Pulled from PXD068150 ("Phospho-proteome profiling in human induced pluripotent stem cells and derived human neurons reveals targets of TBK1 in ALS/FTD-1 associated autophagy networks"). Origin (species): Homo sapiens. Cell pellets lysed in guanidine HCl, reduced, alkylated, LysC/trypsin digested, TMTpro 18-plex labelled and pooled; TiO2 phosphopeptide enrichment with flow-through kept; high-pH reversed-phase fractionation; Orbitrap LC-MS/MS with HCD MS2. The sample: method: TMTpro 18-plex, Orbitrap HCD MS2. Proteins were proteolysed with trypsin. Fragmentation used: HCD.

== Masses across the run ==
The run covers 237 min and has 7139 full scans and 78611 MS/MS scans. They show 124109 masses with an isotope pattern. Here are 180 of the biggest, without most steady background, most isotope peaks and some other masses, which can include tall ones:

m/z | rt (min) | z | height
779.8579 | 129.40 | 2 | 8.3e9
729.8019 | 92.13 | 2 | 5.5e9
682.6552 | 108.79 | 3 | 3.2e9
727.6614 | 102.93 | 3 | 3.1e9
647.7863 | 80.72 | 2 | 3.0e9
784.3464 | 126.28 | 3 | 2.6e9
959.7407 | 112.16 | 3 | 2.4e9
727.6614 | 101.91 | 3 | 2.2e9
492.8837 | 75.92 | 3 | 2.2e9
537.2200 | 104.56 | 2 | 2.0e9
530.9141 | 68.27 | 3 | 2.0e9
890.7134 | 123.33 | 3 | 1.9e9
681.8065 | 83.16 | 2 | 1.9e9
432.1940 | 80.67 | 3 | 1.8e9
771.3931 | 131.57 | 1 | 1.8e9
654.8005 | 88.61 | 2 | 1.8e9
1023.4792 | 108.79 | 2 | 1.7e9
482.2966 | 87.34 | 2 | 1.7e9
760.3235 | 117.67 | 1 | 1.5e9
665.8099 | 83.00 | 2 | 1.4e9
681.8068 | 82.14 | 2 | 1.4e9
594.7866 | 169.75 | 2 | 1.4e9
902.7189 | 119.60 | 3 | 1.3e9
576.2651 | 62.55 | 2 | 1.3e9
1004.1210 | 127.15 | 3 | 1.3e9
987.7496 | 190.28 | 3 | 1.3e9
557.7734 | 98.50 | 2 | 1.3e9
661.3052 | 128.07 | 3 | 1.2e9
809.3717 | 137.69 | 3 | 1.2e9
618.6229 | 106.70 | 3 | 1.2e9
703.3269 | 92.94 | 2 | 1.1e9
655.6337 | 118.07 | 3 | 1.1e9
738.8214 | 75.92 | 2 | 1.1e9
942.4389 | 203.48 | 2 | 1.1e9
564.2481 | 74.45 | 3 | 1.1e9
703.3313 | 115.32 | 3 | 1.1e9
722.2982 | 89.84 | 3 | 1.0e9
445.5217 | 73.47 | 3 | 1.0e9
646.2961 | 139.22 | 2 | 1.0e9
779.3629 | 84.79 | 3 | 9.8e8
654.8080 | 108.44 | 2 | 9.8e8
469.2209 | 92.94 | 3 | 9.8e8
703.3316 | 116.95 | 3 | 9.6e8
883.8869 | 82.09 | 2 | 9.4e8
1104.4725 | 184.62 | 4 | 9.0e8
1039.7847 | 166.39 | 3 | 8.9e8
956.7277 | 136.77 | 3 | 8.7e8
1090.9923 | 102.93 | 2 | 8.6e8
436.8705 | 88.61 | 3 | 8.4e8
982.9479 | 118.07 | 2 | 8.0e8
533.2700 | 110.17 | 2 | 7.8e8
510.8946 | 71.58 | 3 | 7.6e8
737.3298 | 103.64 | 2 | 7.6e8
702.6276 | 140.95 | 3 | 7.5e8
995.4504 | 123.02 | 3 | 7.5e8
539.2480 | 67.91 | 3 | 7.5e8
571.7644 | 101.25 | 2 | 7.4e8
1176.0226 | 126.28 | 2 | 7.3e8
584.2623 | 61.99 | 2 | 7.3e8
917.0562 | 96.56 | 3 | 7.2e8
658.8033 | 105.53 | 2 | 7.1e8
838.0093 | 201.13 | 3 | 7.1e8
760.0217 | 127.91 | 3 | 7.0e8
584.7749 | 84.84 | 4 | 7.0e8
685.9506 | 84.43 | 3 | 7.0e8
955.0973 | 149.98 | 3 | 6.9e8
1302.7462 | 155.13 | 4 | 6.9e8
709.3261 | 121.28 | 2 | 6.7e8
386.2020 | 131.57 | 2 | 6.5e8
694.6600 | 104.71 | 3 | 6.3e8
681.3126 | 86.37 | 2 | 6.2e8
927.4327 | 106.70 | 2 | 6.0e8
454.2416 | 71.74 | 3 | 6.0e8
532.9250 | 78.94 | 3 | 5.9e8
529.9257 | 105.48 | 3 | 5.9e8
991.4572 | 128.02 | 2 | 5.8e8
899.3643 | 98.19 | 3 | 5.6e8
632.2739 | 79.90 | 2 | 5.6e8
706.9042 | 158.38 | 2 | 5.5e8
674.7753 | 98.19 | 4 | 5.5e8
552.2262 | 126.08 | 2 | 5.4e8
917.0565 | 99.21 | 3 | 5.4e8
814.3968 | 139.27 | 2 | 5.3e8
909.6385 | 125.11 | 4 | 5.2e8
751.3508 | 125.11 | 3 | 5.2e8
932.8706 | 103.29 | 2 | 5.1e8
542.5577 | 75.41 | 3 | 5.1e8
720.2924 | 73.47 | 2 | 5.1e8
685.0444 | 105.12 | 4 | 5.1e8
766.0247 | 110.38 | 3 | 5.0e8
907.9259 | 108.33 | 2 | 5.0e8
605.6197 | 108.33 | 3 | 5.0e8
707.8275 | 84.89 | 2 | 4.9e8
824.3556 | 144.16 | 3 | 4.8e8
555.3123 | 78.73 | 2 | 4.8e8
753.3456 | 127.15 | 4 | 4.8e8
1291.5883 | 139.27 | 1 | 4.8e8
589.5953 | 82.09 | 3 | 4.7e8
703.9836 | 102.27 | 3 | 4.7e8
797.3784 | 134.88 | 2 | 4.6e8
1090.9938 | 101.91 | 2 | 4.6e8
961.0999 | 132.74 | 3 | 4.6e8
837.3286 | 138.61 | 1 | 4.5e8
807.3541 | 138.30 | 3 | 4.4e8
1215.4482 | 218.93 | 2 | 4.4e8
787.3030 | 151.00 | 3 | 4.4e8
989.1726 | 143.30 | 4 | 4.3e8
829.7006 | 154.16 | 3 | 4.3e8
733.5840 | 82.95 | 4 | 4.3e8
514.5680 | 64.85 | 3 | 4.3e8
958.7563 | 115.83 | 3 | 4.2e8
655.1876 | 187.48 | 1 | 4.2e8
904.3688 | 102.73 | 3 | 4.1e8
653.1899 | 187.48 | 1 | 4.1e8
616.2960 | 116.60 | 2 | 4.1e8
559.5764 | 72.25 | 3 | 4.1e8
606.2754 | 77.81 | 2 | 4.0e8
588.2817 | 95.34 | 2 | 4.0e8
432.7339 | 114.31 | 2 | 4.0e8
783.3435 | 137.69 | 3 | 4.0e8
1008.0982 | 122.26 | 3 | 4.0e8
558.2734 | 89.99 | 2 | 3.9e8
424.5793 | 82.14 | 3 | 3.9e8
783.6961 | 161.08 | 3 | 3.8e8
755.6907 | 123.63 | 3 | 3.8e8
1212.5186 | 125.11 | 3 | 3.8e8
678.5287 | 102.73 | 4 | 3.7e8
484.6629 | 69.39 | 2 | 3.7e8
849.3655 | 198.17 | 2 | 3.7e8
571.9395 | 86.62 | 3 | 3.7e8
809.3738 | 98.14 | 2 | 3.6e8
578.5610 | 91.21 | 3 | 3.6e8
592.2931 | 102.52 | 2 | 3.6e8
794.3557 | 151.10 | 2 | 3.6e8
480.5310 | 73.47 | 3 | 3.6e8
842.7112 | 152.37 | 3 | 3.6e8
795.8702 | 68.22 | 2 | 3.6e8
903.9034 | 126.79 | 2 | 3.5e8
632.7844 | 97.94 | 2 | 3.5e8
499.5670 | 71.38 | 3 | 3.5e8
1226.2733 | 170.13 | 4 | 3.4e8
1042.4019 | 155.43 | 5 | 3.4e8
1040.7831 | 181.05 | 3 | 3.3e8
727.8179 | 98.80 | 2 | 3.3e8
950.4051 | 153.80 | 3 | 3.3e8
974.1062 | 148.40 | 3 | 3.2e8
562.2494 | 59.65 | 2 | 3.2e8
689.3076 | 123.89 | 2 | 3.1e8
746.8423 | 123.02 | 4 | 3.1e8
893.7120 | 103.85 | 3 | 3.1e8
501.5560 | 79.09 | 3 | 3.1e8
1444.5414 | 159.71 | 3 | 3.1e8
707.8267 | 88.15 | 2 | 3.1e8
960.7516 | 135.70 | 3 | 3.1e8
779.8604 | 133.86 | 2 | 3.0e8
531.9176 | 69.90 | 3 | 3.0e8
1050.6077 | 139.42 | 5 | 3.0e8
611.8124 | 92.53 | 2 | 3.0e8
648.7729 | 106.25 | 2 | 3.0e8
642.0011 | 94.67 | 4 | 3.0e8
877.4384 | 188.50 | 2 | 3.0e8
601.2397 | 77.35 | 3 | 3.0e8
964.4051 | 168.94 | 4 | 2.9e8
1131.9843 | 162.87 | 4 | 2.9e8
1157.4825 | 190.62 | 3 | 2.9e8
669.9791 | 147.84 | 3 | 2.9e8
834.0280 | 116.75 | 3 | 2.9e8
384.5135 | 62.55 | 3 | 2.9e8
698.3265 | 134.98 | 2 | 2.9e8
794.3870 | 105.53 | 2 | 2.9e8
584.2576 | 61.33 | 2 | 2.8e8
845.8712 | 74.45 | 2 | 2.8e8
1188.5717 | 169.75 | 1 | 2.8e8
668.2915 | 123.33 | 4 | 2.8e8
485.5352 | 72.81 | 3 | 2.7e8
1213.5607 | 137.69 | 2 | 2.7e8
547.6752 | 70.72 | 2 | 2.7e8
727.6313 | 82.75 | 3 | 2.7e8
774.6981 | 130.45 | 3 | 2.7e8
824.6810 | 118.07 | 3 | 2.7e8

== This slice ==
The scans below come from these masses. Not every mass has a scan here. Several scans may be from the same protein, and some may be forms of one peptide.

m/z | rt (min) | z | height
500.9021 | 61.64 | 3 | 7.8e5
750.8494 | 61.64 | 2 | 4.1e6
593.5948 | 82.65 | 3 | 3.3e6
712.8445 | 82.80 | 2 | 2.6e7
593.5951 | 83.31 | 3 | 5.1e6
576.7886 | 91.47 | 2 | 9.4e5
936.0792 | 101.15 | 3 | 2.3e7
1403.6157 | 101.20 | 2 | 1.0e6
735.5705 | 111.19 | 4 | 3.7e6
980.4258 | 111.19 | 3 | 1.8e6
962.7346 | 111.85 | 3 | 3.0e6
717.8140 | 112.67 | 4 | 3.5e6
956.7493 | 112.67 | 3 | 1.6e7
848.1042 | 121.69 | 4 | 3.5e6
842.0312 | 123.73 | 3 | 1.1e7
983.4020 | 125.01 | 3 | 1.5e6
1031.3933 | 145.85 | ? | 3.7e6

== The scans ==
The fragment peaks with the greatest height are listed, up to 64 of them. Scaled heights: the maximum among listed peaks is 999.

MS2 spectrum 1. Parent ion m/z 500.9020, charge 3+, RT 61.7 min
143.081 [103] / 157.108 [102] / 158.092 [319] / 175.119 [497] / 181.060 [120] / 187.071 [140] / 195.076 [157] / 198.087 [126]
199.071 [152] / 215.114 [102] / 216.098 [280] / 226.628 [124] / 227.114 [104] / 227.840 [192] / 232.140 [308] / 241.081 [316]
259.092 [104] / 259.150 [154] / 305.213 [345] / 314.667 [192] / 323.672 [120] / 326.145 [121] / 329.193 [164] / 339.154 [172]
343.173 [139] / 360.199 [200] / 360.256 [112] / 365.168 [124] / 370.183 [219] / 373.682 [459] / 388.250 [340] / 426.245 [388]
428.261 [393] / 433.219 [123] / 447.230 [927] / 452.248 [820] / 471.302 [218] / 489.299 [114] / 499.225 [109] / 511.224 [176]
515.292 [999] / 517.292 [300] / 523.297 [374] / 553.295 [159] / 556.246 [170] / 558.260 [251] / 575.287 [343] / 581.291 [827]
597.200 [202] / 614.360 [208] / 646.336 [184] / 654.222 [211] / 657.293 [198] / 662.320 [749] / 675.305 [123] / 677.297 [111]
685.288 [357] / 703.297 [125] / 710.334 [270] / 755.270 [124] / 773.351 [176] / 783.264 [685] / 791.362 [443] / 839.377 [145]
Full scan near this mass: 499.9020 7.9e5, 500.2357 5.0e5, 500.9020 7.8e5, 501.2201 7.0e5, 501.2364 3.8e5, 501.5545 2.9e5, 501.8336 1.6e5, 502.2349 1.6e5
Best hit: [+304.2071]-M[+15.9949]EEESQSQGR, high, 99%
Identified fragments:
m/z 157.108: y1-H2O
m/z 158.092: y1-NH3
m/z 175.119: y1
m/z 215.114: y2-NH3
m/z 232.140: y2
m/z 305.213: whole tag
m/z 343.173: y3-NH3
m/z 360.199: y3
m/z 447.230: y4
m/z 452.248: b1
m/z 517.292: b2-CH4SO
m/z 553.295: a2
m/z 558.260: y5-NH3
m/z 575.287: y5
m/z 581.291: b2
m/z 646.336: b3-CH4SO
m/z 662.320: y6
m/z 710.334: b3
m/z 773.351: y7-H2O
m/z 791.362: y7
m/z 839.377: b4

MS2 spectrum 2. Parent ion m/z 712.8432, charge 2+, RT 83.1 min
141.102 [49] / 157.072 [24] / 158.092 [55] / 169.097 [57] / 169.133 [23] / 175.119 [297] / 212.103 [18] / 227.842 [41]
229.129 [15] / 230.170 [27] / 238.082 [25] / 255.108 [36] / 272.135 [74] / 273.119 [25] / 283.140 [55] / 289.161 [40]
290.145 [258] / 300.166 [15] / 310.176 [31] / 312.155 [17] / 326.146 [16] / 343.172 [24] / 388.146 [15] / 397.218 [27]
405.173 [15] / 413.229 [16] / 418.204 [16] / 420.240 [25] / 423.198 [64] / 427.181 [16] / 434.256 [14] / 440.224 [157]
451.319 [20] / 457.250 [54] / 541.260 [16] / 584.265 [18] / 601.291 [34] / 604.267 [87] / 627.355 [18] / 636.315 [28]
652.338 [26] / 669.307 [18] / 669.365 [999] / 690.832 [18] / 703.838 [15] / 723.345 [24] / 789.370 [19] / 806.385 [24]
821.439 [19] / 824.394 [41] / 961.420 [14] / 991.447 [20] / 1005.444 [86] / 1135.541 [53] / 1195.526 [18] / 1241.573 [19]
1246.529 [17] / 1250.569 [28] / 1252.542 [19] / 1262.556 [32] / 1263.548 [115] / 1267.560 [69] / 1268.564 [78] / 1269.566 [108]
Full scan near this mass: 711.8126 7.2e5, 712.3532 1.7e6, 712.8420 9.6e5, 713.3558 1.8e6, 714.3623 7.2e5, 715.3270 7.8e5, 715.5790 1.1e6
Best hit: [+304.2071]-DSESTPVDDR, high, 99%
Identified fragments:
m/z 158.092: y1-NH3
m/z 175.119: y1
m/z 272.135: y2-H2O
m/z 273.119: y2-NH3
m/z 290.145: y2
m/z 312.155: internal PVD
m/z 388.146: y3-NH3
m/z 405.173: y3
m/z 420.240: b1
m/z 427.181: internal PVDD
m/z 584.265: y5-NH3
m/z 601.291: y5
m/z 636.315: b3
m/z 703.838: precursor-H2O(2+)
m/z 723.345: b4
m/z 789.370: y7
m/z 806.385: b5-H2O
m/z 824.394: b5
m/z 1005.444: y9
m/z 1135.541: b8
m/z 1250.569: b9

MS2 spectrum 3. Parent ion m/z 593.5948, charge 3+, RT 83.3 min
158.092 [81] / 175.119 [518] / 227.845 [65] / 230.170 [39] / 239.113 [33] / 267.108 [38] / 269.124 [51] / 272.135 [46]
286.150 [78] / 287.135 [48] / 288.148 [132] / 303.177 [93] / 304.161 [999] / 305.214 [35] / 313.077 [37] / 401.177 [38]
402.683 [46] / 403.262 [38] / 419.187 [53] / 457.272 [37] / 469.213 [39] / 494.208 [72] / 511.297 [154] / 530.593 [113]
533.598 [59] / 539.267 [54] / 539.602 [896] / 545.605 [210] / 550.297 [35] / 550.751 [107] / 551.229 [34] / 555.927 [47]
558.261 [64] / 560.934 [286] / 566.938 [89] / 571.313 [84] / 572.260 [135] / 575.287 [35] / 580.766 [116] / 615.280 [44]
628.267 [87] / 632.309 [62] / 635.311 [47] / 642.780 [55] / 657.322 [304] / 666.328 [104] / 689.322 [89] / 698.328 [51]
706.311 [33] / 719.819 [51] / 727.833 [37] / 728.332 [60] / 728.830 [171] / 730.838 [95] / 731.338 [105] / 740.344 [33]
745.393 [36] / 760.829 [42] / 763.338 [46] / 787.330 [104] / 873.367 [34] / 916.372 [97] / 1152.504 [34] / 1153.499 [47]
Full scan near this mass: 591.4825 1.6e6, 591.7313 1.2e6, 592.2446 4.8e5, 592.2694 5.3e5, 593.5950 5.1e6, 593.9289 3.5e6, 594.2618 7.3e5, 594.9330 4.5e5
Best hit: [+304.2071]-M[+15.9949]S[+79.9663]NLENDRDER, high, 99%
Identified fragments:
m/z 158.092: y1-NH3
m/z 175.119: y1
m/z 272.135: internal DR
m/z 286.150: y2-H2O
m/z 287.135: y2-NH3
m/z 288.148: y4(2+)
m/z 304.161: y2
m/z 305.214: whole tag
m/z 401.177: y3-H2O
m/z 402.683: y6(2+)
m/z 419.187: y3
m/z 558.261: y4-NH3
m/z 560.934: precursor-H3PO4(3+)
m/z 572.260: precursor-CH4SO(3+)
m/z 575.287: y4
m/z 580.766: y9(2+)
m/z 615.280: y10-H3PO4(2+)
m/z 635.311: b3-H3PO4
m/z 689.322: b9-H3PO4(2+)
m/z 787.330: y6-NH3
m/z 916.372: y7-NH3

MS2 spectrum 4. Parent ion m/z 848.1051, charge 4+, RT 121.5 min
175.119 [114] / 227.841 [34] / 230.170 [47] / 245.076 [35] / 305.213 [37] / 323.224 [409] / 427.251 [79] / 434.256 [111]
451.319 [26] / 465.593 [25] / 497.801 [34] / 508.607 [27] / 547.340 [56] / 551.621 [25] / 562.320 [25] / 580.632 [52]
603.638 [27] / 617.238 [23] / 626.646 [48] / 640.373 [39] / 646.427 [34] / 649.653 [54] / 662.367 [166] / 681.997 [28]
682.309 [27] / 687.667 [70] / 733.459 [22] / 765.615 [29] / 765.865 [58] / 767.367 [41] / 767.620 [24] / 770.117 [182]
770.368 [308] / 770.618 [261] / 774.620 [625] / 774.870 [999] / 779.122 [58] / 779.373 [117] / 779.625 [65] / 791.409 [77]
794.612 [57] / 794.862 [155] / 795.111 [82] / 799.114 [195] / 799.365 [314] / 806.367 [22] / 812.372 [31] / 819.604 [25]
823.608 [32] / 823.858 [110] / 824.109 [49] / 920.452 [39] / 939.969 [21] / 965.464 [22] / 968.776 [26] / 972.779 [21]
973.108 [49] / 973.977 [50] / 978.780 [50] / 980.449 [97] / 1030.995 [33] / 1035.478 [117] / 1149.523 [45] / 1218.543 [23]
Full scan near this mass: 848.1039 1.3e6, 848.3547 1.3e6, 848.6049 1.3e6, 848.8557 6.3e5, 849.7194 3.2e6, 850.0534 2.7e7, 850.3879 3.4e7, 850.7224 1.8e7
Best hit: [+304.2071]-ELDEEDNS[+79.9663]S[+79.9663]S[+79.9663]SEEDRESTAQK[+304.2071]R, very low, 25%; or [+304.2071]-ELDEEDNSS[+79.9663]S[+79.9663]S[+79.9663]EEDRESTAQK[+304.2071]R, very low, 25%; or [+304.2071]-ELDEEDNS[+79.9663]SS[+79.9663]S[+79.9663]EEDRESTAQK[+304.2071]R, very low, 20%; or [+304.2071]-ELDEEDNS[+79.9663]S[+79.9663]SS[+79.9663]EEDRESTAQK[+304.2071]R, very low, 20%
Identified fragments (top candidate):
m/z 175.119: y1
m/z 305.213: whole tag
m/z 427.251: y8(3+)
m/z 434.256: b1
m/z 465.593: y9(3+)
m/z 497.801: y6(2+)
m/z 508.607: y10(3+)
m/z 547.340: b2
m/z 551.621: y11(3+)
m/z 562.320: y7(2+)
m/z 580.632: y12(3+)
m/z 640.373: y8(2+)
m/z 662.367: b3
m/z 791.409: b4
m/z 823.608: precursor-H3PO4(4+)
m/z 823.858: precursor-H3PO4(4+) M+1
m/z 824.109: precursor-H3PO4(4+) M+2
m/z 920.452: b5
m/z 1035.478: b6
m/z 1149.523: b7
m/z 1218.543: b8-H3PO4

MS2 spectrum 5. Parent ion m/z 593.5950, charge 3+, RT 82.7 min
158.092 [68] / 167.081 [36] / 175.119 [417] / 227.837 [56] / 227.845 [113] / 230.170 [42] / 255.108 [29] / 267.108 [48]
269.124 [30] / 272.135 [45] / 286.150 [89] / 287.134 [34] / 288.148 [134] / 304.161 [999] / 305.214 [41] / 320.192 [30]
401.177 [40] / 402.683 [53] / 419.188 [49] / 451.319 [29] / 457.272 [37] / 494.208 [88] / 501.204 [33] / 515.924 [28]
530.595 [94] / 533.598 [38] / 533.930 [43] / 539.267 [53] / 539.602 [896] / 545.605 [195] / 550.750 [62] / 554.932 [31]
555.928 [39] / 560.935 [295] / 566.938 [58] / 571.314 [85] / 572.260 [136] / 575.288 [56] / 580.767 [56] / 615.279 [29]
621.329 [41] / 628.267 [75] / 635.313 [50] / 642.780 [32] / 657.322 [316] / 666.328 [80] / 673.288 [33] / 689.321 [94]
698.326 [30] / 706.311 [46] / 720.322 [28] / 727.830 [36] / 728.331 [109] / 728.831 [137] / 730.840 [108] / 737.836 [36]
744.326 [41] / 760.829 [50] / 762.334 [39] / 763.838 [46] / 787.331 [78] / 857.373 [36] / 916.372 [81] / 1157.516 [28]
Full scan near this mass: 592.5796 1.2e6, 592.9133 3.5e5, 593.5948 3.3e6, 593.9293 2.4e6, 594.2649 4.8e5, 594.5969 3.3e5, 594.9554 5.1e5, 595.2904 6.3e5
Same precursor as scan 3. The peaks in common include scan 3's y1, y2, y3, y4, y4(2+), y6(2+) and y9(2+).
Best hit: [+304.2071]-M[+15.9949]S[+79.9663]NLENDRDER, high, 99%
Identified fragments:
m/z 158.092: y1-NH3
m/z 175.119: y1
m/z 272.135: internal DR
m/z 286.150: y2-H2O
m/z 287.134: y2-NH3
m/z 288.148: y4(2+)
m/z 304.161: y2
m/z 305.214: whole tag
m/z 401.177: y3-H2O
m/z 402.683: y6(2+)
m/z 419.188: y3
m/z 501.204: internal NDRD
m/z 560.935: precursor-H3PO4(3+)
m/z 572.260: y9-NH3(2+)
m/z 575.288: y4
m/z 580.767: y9(2+)
m/z 615.279: y10-H3PO4(2+)
m/z 635.313: b3-H3PO4
m/z 673.288: y5-NH3
m/z 689.321: b9-H3PO4(2+)
m/z 787.331: y6-NH3
m/z 916.372: y7-NH3

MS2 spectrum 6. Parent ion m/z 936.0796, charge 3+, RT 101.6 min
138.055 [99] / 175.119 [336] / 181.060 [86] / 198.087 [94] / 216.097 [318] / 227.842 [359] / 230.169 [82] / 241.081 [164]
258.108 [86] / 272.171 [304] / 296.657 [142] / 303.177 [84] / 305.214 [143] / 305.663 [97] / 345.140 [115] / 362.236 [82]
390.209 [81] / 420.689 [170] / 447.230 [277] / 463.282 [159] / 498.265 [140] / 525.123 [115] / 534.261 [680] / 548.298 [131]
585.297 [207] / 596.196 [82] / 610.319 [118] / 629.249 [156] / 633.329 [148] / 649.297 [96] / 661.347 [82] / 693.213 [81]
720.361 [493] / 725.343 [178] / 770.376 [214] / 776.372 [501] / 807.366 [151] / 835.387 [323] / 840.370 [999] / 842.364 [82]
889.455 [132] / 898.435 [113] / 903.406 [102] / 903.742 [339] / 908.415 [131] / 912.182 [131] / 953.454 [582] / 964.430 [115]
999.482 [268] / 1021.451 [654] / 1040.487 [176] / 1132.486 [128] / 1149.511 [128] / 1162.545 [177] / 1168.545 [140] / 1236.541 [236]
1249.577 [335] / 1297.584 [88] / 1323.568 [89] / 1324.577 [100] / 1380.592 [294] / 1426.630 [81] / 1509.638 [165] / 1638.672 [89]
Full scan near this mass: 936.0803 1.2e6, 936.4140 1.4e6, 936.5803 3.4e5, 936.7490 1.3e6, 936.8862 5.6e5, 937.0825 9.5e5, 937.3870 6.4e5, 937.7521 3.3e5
Best hit: [+304.2071]-GTM[+15.9949]DDISQEEGSSQGEDSVSGSQR, high, 99%
Identified fragments:
m/z 175.119: y1
m/z 198.087: internal SQ-H2O
m/z 216.097: internal SQ
m/z 258.108: internal QE
m/z 303.177: y2
m/z 305.214: whole tag
m/z 345.140: internal SQE
m/z 362.236: b1
m/z 390.209: y3
m/z 447.230: y4
m/z 463.282: b2
m/z 534.261: y5
m/z 610.319: b3
m/z 633.329: y6
m/z 661.347: b4-CH4SO
m/z 720.361: y7
m/z 725.343: b4
m/z 776.372: b5-CH4SO
m/z 835.387: y8
m/z 840.370: b5
m/z 889.455: b6-CH4SO
m/z 953.454: b6
m/z 964.430: y9
m/z 1021.451: y10
m/z 1040.487: b7
m/z 1132.486: y11-NH3
m/z 1149.511: y11
m/z 1168.545: b8
m/z 1236.541: y12
m/z 1297.584: b9
m/z 1323.568: y13
m/z 1324.577: y13 M+1
m/z 1380.592: y14
m/z 1426.630: b10
m/z 1509.638: y15
m/z 1638.672: y16

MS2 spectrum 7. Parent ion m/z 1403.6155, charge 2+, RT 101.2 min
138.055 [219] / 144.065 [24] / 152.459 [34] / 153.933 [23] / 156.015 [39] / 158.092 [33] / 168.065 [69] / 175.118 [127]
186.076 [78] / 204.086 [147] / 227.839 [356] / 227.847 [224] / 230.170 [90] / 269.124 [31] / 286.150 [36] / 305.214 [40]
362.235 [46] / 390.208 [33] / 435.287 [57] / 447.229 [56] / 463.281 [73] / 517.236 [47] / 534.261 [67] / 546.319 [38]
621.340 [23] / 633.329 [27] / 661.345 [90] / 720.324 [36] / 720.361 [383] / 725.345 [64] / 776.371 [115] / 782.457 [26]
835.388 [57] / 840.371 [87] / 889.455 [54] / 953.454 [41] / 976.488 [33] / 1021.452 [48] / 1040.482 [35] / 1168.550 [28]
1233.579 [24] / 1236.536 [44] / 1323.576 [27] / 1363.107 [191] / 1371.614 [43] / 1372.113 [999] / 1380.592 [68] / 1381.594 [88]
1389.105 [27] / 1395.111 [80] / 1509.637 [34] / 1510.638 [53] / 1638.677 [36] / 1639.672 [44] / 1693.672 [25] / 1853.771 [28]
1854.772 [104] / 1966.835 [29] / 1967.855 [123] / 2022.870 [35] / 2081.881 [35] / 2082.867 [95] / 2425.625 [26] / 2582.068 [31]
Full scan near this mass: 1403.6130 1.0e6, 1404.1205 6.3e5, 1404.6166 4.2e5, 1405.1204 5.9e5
The same neutral mass as scan 6, in a different charge state and at about the same time. The peaks in common include scan 6's y7, y8, y10, y12, y13, y14, y15 and y16.
Best hit: [+304.2071]-GTM[+15.9949]DDISQEEGSSQGEDSVSGSQR, high, 99%
Identified fragments:
m/z 158.092: y1-NH3
m/z 175.118: y1
m/z 286.150: y2-NH3
m/z 305.214: whole tag
m/z 362.235: b1
m/z 390.208: y3
m/z 435.287: a2
m/z 447.229: y4
m/z 463.281: b2
m/z 517.236: y5-NH3
m/z 534.261: y5
m/z 546.319: b3-CH4SO
m/z 633.329: y6
m/z 661.345: b4-CH4SO
m/z 720.361: y7
m/z 725.345: b4
m/z 776.371: b5-CH4SO
m/z 835.388: y8
m/z 840.371: b5
m/z 889.455: b6-CH4SO
m/z 953.454: b6
m/z 976.488: b7-CH4SO
m/z 1021.452: y10
m/z 1040.482: b7
m/z 1168.550: b8
m/z 1236.536: y12
m/z 1323.576: y13
m/z 1371.614: precursor-CH4SO(2+)
m/z 1380.592: y14
m/z 1381.594: y14 M+1
m/z 1509.637: y15
m/z 1510.638: y15 M+1
m/z 1638.677: y16
m/z 1639.672: y16 M+1
m/z 1853.771: y18
m/z 2022.870: b17-CH4SO
m/z 2081.881: y20

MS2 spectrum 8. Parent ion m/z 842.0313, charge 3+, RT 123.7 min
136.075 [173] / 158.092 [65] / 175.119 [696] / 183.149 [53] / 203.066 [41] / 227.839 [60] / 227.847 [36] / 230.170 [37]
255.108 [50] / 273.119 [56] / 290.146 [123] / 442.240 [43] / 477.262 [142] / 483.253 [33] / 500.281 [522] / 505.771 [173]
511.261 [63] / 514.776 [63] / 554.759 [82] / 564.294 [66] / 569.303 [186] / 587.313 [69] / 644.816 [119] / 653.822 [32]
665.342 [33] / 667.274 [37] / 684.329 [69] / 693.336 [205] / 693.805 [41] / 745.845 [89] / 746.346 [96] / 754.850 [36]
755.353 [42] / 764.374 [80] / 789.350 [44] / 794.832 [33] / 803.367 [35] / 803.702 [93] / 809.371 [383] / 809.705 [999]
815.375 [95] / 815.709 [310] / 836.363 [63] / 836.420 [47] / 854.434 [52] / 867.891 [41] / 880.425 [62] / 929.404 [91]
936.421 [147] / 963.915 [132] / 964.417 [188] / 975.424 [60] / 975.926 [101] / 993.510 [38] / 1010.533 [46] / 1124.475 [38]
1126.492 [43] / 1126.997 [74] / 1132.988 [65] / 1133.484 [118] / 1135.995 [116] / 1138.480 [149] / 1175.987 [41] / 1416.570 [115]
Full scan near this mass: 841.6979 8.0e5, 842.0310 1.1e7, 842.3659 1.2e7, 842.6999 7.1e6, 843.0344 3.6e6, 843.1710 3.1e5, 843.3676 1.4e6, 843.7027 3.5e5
Best hit: [+304.2071]-GDSEAGDSDYDLGRDS[+79.9663]PIDR, high, 99%
Identified fragments:
m/z 136.075: imm Y
m/z 158.092: y1-NH3
m/z 175.119: y1
m/z 203.066: internal DS
m/z 273.119: y2-NH3
m/z 290.146: y2
m/z 442.240: internal DLGR
m/z 477.262: b2
m/z 483.253: y4-NH3
m/z 500.281: y4
m/z 505.771: y9-H3PO4(2+)
m/z 554.759: y9(2+)
m/z 564.294: b3
m/z 569.303: y5-H3PO4
m/z 644.816: y11-H3PO4(2+)
m/z 665.342: a4
m/z 667.274: y5
m/z 684.329: y6-H3PO4
m/z 693.336: b4
m/z 693.805: y11(2+)
m/z 745.845: y13-H3PO4(2+)
m/z 746.346: y13-H3PO4(2+) M+1
m/z 764.374: b5
m/z 794.832: y13(2+)
m/z 803.367: y14-H3PO4(2+)
m/z 809.371: precursor-H3PO4(3+)
m/z 809.705: precursor-H3PO4(3+) M+1
m/z 929.404: b15(2+)
m/z 936.421: b7
m/z 963.915: b16-H3PO4(2+)
m/z 964.417: b16-H3PO4(2+) M+1
m/z 975.424: y18-H3PO4(2+)
m/z 975.926: y18-H3PO4(2+) M+1
m/z 1010.533: y9-H3PO4
m/z 1126.492: b19-H3PO4(2+)
m/z 1126.997: b19-H3PO4(2+) M+1
m/z 1138.480: b9
m/z 1416.570: b11

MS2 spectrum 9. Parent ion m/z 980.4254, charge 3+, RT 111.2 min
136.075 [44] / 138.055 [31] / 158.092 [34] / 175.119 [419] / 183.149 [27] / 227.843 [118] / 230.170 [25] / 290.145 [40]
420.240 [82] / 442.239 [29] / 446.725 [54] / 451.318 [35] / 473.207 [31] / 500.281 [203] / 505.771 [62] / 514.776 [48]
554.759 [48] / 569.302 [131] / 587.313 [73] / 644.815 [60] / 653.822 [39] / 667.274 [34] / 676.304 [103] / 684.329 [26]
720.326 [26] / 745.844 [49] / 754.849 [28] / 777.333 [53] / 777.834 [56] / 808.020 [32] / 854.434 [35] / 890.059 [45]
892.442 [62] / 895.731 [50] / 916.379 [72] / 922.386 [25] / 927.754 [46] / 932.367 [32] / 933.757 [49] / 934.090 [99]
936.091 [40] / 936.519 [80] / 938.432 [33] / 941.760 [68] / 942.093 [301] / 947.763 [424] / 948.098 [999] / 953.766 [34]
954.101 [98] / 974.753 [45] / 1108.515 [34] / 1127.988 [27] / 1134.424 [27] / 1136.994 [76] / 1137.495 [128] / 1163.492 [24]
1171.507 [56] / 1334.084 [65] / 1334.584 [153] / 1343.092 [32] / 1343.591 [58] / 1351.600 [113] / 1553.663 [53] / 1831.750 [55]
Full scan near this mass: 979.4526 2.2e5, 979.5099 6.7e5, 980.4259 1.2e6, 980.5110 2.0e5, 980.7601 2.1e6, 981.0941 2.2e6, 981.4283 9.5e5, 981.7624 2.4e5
Compared with scan 8, this peptide measures about 415.18 Da heavier. The peaks in common include that scan's y1, y2, y4 and y5. Moved by the same mass: scan 8's b2 to 892.442 (b6 here), b4 to 1108.515 (b8 here), b7 to 1351.600 (b11 here), b9 to 1553.663 (b13 here), b11 to 1831.750 (b15 here).
Best hit: [+304.2071]-DSGRGDSEAGDSDYDLGRDS[+79.9663]PIDR, fairly high, 90%
Identified fragments:
m/z 136.075: imm Y
m/z 158.092: y1-NH3
m/z 175.119: y1
m/z 290.145: y2
m/z 420.240: b1
m/z 442.239: internal DLGR
m/z 446.725: b6(2+)
m/z 500.281: y4
m/z 505.771: y9-H3PO4(2+)
m/z 554.759: b8(2+)
m/z 569.302: y5-H3PO4
m/z 644.815: y11-H3PO4(2+)
m/z 667.274: y5
m/z 676.304: b11(2+)
m/z 684.329: y6-H3PO4
m/z 745.844: y13-H3PO4(2+)
m/z 777.333: b13(2+)
m/z 777.834: b13(2+) M+1
m/z 892.442: b6
m/z 916.379: b15(2+)
m/z 947.763: precursor-H3PO4(3+)
m/z 948.098: precursor-H3PO4(3+) M+1
m/z 974.753: precursor-NH3(3+)
m/z 1108.515: b8
m/z 1127.988: b19-H2O(2+)
m/z 1136.994: b19(2+)
m/z 1137.495: b19(2+) M+1
m/z 1171.507: b20-H3PO4(2+)
m/z 1334.084: b23-H3PO4(2+)
m/z 1334.584: b11-NH3
m/z 1351.600: b11
m/z 1553.663: b13
m/z 1831.750: b15

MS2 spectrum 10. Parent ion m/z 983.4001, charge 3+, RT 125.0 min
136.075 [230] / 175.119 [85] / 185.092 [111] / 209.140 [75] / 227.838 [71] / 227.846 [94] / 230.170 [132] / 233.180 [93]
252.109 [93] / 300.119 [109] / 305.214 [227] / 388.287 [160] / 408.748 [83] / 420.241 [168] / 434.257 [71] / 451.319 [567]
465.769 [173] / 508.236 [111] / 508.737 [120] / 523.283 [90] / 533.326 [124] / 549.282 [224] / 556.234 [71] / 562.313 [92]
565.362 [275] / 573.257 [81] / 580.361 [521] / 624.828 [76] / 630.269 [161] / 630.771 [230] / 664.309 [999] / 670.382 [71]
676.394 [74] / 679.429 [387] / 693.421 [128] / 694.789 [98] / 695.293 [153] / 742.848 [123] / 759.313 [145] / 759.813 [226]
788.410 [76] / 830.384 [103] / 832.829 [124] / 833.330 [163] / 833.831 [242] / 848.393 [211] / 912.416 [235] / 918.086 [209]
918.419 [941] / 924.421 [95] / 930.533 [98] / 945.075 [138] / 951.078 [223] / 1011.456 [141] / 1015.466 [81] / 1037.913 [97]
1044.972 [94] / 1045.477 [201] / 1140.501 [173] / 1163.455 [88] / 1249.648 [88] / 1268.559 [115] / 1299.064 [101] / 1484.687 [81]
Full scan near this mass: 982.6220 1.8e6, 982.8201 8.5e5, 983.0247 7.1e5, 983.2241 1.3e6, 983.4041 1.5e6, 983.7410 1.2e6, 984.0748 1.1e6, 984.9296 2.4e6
Best hit: [+304.2071]-EDDPSYEQS[+79.9663]S[+79.9663]GEDDGGHVEK[+304.2071], high, 99%
Identified fragments:
m/z 136.075: imm Y
m/z 252.109: internal GGH
m/z 300.119: internal DPS
m/z 305.214: whole tag
m/z 408.748: y4(2+)
m/z 434.257: b1
m/z 451.319: y1
m/z 465.769: y6(2+)
m/z 523.283: y7(2+)
m/z 549.282: b2
m/z 580.361: y2
m/z 664.309: b3
m/z 679.429: y3
m/z 830.384: b5-H2O
m/z 848.393: b5
m/z 930.533: y6
m/z 1011.456: b6
m/z 1140.501: b7
m/z 1268.559: b8

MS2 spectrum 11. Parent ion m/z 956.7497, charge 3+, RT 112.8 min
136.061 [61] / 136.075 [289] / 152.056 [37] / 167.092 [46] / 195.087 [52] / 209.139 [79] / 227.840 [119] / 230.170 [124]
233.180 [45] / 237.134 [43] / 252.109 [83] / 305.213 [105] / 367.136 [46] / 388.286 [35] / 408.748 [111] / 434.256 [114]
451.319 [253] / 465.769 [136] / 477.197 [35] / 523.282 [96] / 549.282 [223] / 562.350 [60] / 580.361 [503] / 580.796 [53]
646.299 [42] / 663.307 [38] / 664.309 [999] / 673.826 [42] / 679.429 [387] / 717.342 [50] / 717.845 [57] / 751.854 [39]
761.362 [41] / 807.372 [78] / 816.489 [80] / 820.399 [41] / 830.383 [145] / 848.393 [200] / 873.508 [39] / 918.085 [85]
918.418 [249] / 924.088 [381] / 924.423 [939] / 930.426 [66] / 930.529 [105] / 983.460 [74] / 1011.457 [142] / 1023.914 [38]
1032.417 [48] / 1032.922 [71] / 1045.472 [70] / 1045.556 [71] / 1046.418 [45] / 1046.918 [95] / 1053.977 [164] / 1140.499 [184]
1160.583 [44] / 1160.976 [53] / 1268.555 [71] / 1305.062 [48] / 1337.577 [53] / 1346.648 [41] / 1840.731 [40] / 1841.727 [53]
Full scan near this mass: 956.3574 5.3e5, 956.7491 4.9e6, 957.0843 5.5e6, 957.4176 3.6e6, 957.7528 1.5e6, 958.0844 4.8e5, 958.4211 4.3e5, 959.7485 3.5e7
Against scan 10, this peptide measures about 79.95 Da lighter. Recurring here: that scan's b8, y1, y2, y3, y4(2+), y6, y6(2+) and y7(2+).
Best hit: [+304.2071]-EDDPSYEQS[+79.9663]SGEDDGGHVEK[+304.2071], fairly high, 85%; or [+304.2071]-EDDPSYEQSS[+79.9663]GEDDGGHVEK[+304.2071], very low, 10%
Identified fragments (top candidate):
m/z 136.075: imm Y
m/z 167.092: internal GH-CO
m/z 195.087: internal GH
m/z 209.139: internal HV-CO
m/z 237.134: internal HV
m/z 252.109: internal GGH
m/z 305.213: whole tag
m/z 367.136: internal DGGH
m/z 408.748: y4(2+)
m/z 434.256: b1
m/z 451.319: y1
m/z 465.769: y6(2+)
m/z 477.197: internal PSYE
m/z 523.282: y7(2+)
m/z 549.282: b2
m/z 562.350: y2-H2O
m/z 580.361: y2
m/z 580.796: y8(2+)
m/z 646.299: b3-H2O
m/z 664.309: b3
m/z 673.826: y10(2+)
m/z 679.429: y3
m/z 717.342: y11(2+)
m/z 717.845: y11(2+) M+1
m/z 751.854: y12-H3PO4(2+)
m/z 761.362: b4
m/z 816.489: y4
m/z 820.399: a5
m/z 830.383: b5-H2O
m/z 848.393: b5
m/z 873.508: y5
m/z 924.088: precursor-H3PO4(3+)
m/z 924.423: precursor-H3PO4(3+) M+1
m/z 930.529: y6
m/z 983.460: a6
m/z 1011.457: b6
m/z 1045.556: y7
m/z 1046.418: b17-H3PO4(2+)
m/z 1046.918: b17-H3PO4(2+) M+1
m/z 1053.977: y17-H3PO4(2+)
m/z 1140.499: b7
m/z 1160.583: y8
m/z 1268.555: b8
m/z 1337.577: b9-H3PO4
m/z 1346.648: y10
m/z 1840.731: b14-H3PO4
m/z 1841.727: b14-H3PO4 M+1

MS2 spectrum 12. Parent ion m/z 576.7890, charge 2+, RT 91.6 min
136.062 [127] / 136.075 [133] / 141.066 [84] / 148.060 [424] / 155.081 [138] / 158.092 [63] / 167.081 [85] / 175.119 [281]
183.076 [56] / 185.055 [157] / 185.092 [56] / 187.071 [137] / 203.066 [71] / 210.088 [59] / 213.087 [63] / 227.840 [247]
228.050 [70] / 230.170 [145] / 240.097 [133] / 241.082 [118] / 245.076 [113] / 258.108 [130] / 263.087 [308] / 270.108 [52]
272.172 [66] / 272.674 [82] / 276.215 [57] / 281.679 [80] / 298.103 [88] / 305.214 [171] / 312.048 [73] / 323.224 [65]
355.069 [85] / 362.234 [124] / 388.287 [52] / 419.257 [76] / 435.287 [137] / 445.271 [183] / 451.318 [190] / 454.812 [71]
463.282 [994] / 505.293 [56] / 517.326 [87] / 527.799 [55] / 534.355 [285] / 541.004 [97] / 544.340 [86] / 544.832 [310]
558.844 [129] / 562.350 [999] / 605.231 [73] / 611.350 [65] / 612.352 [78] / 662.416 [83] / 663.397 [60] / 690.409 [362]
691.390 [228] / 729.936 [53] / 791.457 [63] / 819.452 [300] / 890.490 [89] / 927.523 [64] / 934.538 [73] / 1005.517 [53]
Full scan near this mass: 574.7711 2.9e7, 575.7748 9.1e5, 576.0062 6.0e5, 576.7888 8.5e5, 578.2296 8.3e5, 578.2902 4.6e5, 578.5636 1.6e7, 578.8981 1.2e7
Best hit: [+304.2071]-GTVQQ[+0.9840]ADE, medium, 75%; or [+304.2071]-GTVQ[+0.9840]QADE, very low, 20%
Identified fragments (top candidate):
m/z 148.060: y1
m/z 187.071: internal AD
m/z 245.076: y2-H2O
m/z 258.108: internal QQ[+0.9840]
m/z 263.087: y2
m/z 305.214: whole tag
m/z 362.234: b1
m/z 435.287: a2
m/z 445.271: b2-H2O
m/z 463.282: b2
m/z 534.355: a3
m/z 544.340: b3-H2O
m/z 562.350: b3
m/z 662.416: a4
m/z 690.409: b4
m/z 791.457: a5
m/z 819.452: b5
m/z 890.490: b6
m/z 1005.517: b7

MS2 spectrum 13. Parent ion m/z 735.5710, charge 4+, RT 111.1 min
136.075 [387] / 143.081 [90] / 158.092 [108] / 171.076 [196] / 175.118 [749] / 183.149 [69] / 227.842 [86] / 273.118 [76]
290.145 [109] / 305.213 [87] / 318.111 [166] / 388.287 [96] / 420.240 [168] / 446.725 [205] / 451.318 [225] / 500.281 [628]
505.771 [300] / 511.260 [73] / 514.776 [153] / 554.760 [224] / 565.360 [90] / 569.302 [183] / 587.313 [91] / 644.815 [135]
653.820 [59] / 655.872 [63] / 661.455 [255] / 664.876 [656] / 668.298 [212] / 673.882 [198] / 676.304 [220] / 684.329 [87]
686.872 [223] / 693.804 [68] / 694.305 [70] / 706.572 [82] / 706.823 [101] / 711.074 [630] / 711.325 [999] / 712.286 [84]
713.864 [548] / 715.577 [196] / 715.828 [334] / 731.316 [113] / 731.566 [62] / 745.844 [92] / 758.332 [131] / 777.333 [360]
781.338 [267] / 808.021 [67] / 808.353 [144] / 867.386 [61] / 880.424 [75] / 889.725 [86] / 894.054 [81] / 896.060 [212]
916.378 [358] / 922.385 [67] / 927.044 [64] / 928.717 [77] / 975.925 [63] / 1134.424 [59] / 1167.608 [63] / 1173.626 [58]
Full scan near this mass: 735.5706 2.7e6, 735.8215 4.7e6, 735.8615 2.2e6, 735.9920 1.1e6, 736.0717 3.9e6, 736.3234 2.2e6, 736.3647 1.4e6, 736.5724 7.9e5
The same neutral mass as scan 9, at another charge and at about the same time. Shared peaks include that scan's b6(2+), b8(2+), b11(2+), b13(2+), b15(2+), y1, y2 and y4.
Best hit: [+304.2071]-DSGRGDSEAGDSDYDLGRDS[+79.9663]PIDR, fairly high, 90%
Identified fragments:
m/z 136.075: imm Y
m/z 158.092: y1-NH3
m/z 175.118: y1
m/z 273.118: y2-NH3
m/z 290.145: y2
m/z 305.213: whole tag
m/z 420.240: b1
m/z 446.725: b6(2+)
m/z 500.281: y4
m/z 505.771: y9-H3PO4(2+)
m/z 554.760: b8(2+)
m/z 569.302: y5-H3PO4
m/z 644.815: y11-H3PO4(2+)
m/z 676.304: b11(2+)
m/z 684.329: y6-H3PO4
m/z 693.804: y11(2+)
m/z 694.305: y11(2+) M+1
m/z 711.074: precursor-H3PO4(4+)
m/z 711.325: precursor-H3PO4(4+) M+1
m/z 731.316: precursor-NH3(4+)
m/z 731.566: precursor-NH3(4+) M+1
m/z 745.844: y13-H3PO4(2+)
m/z 758.332: b19(3+)
m/z 777.333: b13(2+)
m/z 867.386: y16-H3PO4(2+)
m/z 916.378: b15(2+)
m/z 922.385: b23(3+)

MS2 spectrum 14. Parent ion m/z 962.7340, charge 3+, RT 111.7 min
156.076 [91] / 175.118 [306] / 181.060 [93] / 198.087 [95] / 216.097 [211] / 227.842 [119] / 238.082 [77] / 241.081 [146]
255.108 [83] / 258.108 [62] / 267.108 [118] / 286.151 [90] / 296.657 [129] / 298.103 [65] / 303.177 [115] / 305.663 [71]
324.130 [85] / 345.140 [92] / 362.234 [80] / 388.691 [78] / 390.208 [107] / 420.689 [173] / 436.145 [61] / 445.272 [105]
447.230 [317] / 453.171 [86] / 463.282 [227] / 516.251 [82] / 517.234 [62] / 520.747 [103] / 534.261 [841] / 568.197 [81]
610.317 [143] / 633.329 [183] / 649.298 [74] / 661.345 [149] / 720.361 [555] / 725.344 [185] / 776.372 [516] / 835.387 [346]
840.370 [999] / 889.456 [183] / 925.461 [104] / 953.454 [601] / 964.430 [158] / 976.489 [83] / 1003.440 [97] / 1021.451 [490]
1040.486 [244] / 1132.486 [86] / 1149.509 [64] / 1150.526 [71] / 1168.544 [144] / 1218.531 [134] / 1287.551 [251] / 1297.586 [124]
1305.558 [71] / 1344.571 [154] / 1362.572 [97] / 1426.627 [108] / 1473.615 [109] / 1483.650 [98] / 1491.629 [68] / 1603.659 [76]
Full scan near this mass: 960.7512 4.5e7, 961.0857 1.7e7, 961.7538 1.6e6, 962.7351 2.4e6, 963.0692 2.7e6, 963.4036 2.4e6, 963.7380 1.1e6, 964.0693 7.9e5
Against scan 6, this peptide measures about 79.96 Da heavier. Recurring here: scan 6's y4, y5, y6, y7, y8, y9, y10 and y11.
Best hit: [+304.2071]-GTM[+15.9949]DDISQEEGSS[+79.9663]QGEDSVSGSQR, fairly high, 90%; or [+304.2071]-GTM[+15.9949]DDISQEEGS[+79.9663]SQGEDSVSGSQR, very low, 5%
Identified fragments (top candidate):
m/z 175.118: y1
m/z 198.087: internal SQ-H2O
m/z 216.097: internal SQ
m/z 258.108: internal QE
m/z 286.151: y2-NH3
m/z 303.177: y2
m/z 345.140: internal SQE
m/z 362.234: b1
m/z 390.208: y3
m/z 445.272: b2-H2O
m/z 447.230: y4
m/z 463.282: b2
m/z 516.251: y5-H2O
m/z 517.234: y5-NH3
m/z 534.261: y5
m/z 610.317: b3
m/z 633.329: y6
m/z 661.345: b4-CH4SO
m/z 720.361: y7
m/z 725.344: b4
m/z 776.372: b5-CH4SO
m/z 835.387: y8
m/z 840.370: b5
m/z 889.456: b6-CH4SO
m/z 925.461: a6
m/z 953.454: b6
m/z 964.430: y9
m/z 976.489: b7-CH4SO
m/z 1003.440: y10-H2O
m/z 1021.451: y10
m/z 1040.486: b7
m/z 1132.486: y11-NH3
m/z 1149.509: y11
m/z 1150.526: b8-H2O
m/z 1168.544: b8
m/z 1218.531: y12-H3PO4
m/z 1297.586: b9
m/z 1305.558: y13-H3PO4
m/z 1362.572: y14-H3PO4
m/z 1426.627: b10
m/z 1483.650: b11
m/z 1491.629: y15-H3PO4

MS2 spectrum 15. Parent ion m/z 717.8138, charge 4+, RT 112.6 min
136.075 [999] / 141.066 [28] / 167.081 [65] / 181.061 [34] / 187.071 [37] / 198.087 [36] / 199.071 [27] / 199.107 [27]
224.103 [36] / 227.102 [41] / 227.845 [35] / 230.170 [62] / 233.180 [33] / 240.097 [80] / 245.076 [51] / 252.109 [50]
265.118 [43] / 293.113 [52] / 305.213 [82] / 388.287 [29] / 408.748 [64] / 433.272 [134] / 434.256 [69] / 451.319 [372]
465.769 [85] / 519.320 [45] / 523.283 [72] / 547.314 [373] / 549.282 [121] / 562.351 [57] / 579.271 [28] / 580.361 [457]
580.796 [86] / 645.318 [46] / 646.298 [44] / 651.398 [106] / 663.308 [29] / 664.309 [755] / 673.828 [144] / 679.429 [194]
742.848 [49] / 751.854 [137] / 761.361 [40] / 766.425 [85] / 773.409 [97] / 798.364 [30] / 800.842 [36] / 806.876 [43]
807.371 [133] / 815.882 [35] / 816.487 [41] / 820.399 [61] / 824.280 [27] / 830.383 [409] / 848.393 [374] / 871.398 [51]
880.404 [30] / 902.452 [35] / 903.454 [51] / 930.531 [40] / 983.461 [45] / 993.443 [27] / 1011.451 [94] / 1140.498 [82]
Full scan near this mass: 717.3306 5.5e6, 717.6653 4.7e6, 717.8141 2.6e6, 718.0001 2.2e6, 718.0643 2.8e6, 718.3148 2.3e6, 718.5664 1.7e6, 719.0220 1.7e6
Best hit: [+304.2071]-EDDPSYEQSS[+79.9663]GEDDGGHVEK[+304.2071], low, 50%; or [+304.2071]-EDDPSYEQS[+79.9663]SGEDDGGHVEK[+304.2071], low, 50%
Identified fragments (top candidate):
m/z 136.075: imm Y
m/z 187.071: internal GE
m/z 245.076: internal ED
m/z 252.109: internal GGH
m/z 265.118: internal YE-CO
m/z 293.113: internal YE
m/z 305.213: whole tag
m/z 408.748: y4(2+)
m/z 434.256: b1
m/z 451.319: y1
m/z 465.769: y6(2+)
m/z 523.283: y7(2+)
m/z 549.282: b2
m/z 562.351: y2-H2O
m/z 580.361: y2
m/z 580.796: y8(2+)
m/z 645.318: y9(2+)
m/z 646.298: b3-H2O
m/z 664.309: b3
m/z 673.828: y10(2+)
m/z 679.429: y3
m/z 751.854: y12-H3PO4(2+)
m/z 761.361: b4
m/z 800.842: y12(2+)
m/z 815.882: y13-H3PO4(2+)
m/z 816.487: y4
m/z 820.399: a5
m/z 830.383: b5-H2O
m/z 848.393: b5
m/z 880.404: y14-H3PO4(2+)
m/z 930.531: y6
m/z 983.461: a6
m/z 993.443: b6-H2O
m/z 1011.451: b6
m/z 1140.498: b7

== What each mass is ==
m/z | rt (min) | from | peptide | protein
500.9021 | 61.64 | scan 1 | [+304.2071]-M[+15.9949]EEESQSQGR | SMC1A
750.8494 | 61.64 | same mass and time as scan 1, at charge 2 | [+304.2071]-M[+15.9949]EEESQSQGR | SMC1A
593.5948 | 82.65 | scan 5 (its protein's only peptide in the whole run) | [+304.2071]-M[+15.9949]S[+79.9663]NLENDRDER | CACHD1 (rests on one peptide)
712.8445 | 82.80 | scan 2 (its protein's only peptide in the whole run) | [+304.2071]-DSESTPVDDR | DDX20 (rests on one peptide)
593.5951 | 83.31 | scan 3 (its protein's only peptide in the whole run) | [+304.2071]-M[+15.9949]S[+79.9663]NLENDRDER | CACHD1 (rests on one peptide)
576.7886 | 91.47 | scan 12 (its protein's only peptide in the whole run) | [+304.2071]-GTVQQ[+0.9840]ADE (site uncertain) | RPL9 (rests on one peptide)
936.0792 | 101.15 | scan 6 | [+304.2071]-GTM[+15.9949]DDISQEEGSSQGEDSVSGSQR | SMC1A
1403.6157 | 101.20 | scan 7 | [+304.2071]-GTM[+15.9949]DDISQEEGSSQGEDSVSGSQR | SMC1A
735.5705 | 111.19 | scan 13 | [+304.2071]-DSGRGDSEAGDSDYDLGRDS[+79.9663]PIDR | PCDH18
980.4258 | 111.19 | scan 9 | [+304.2071]-DSGRGDSEAGDSDYDLGRDS[+79.9663]PIDR | PCDH18
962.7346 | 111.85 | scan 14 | [+304.2071]-GTM[+15.9949]DDISQEEGSS[+79.9663]QGEDSVSGSQR (site uncertain) | SMC1A
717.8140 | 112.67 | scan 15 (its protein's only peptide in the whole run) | [+304.2071]-EDDPSYEQSS[+79.9663]GEDDGGHVEK[+304.2071] (site uncertain) | S100PBP (rests on one peptide)
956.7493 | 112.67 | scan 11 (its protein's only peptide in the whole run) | [+304.2071]-EDDPSYEQS[+79.9663]SGEDDGGHVEK[+304.2071] (site uncertain) | S100PBP (rests on one peptide)
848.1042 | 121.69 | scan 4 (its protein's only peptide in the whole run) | [+304.2071]-ELDEEDNS[+79.9663]S[+79.9663]S[+79.9663]SEEDRESTAQK[+304.2071]R (site uncertain) | FNBP4 (rests on one peptide)
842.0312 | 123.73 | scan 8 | [+304.2071]-GDSEAGDSDYDLGRDS[+79.9663]PIDR | PCDH18
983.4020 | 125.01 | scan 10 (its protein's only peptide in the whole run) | [+304.2071]-EDDPSYEQS[+79.9663]S[+79.9663]GEDDGGHVEK[+304.2071] | S100PBP (rests on one peptide)
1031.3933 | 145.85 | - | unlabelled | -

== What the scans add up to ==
- Scans 1, 6, 7 and 14: 2 peptides of Structural maintenance of chromosomes protein 1A (SMC1A, Q14683). These scans cover residues 354-363 and 945-968 of its 1233 residues.
- Scans 8, 9 and 13: 2 peptides of Protocadherin-18 (PCDH18, Q9HCL0). These scans cover residues 872-895 of its 1135 residues.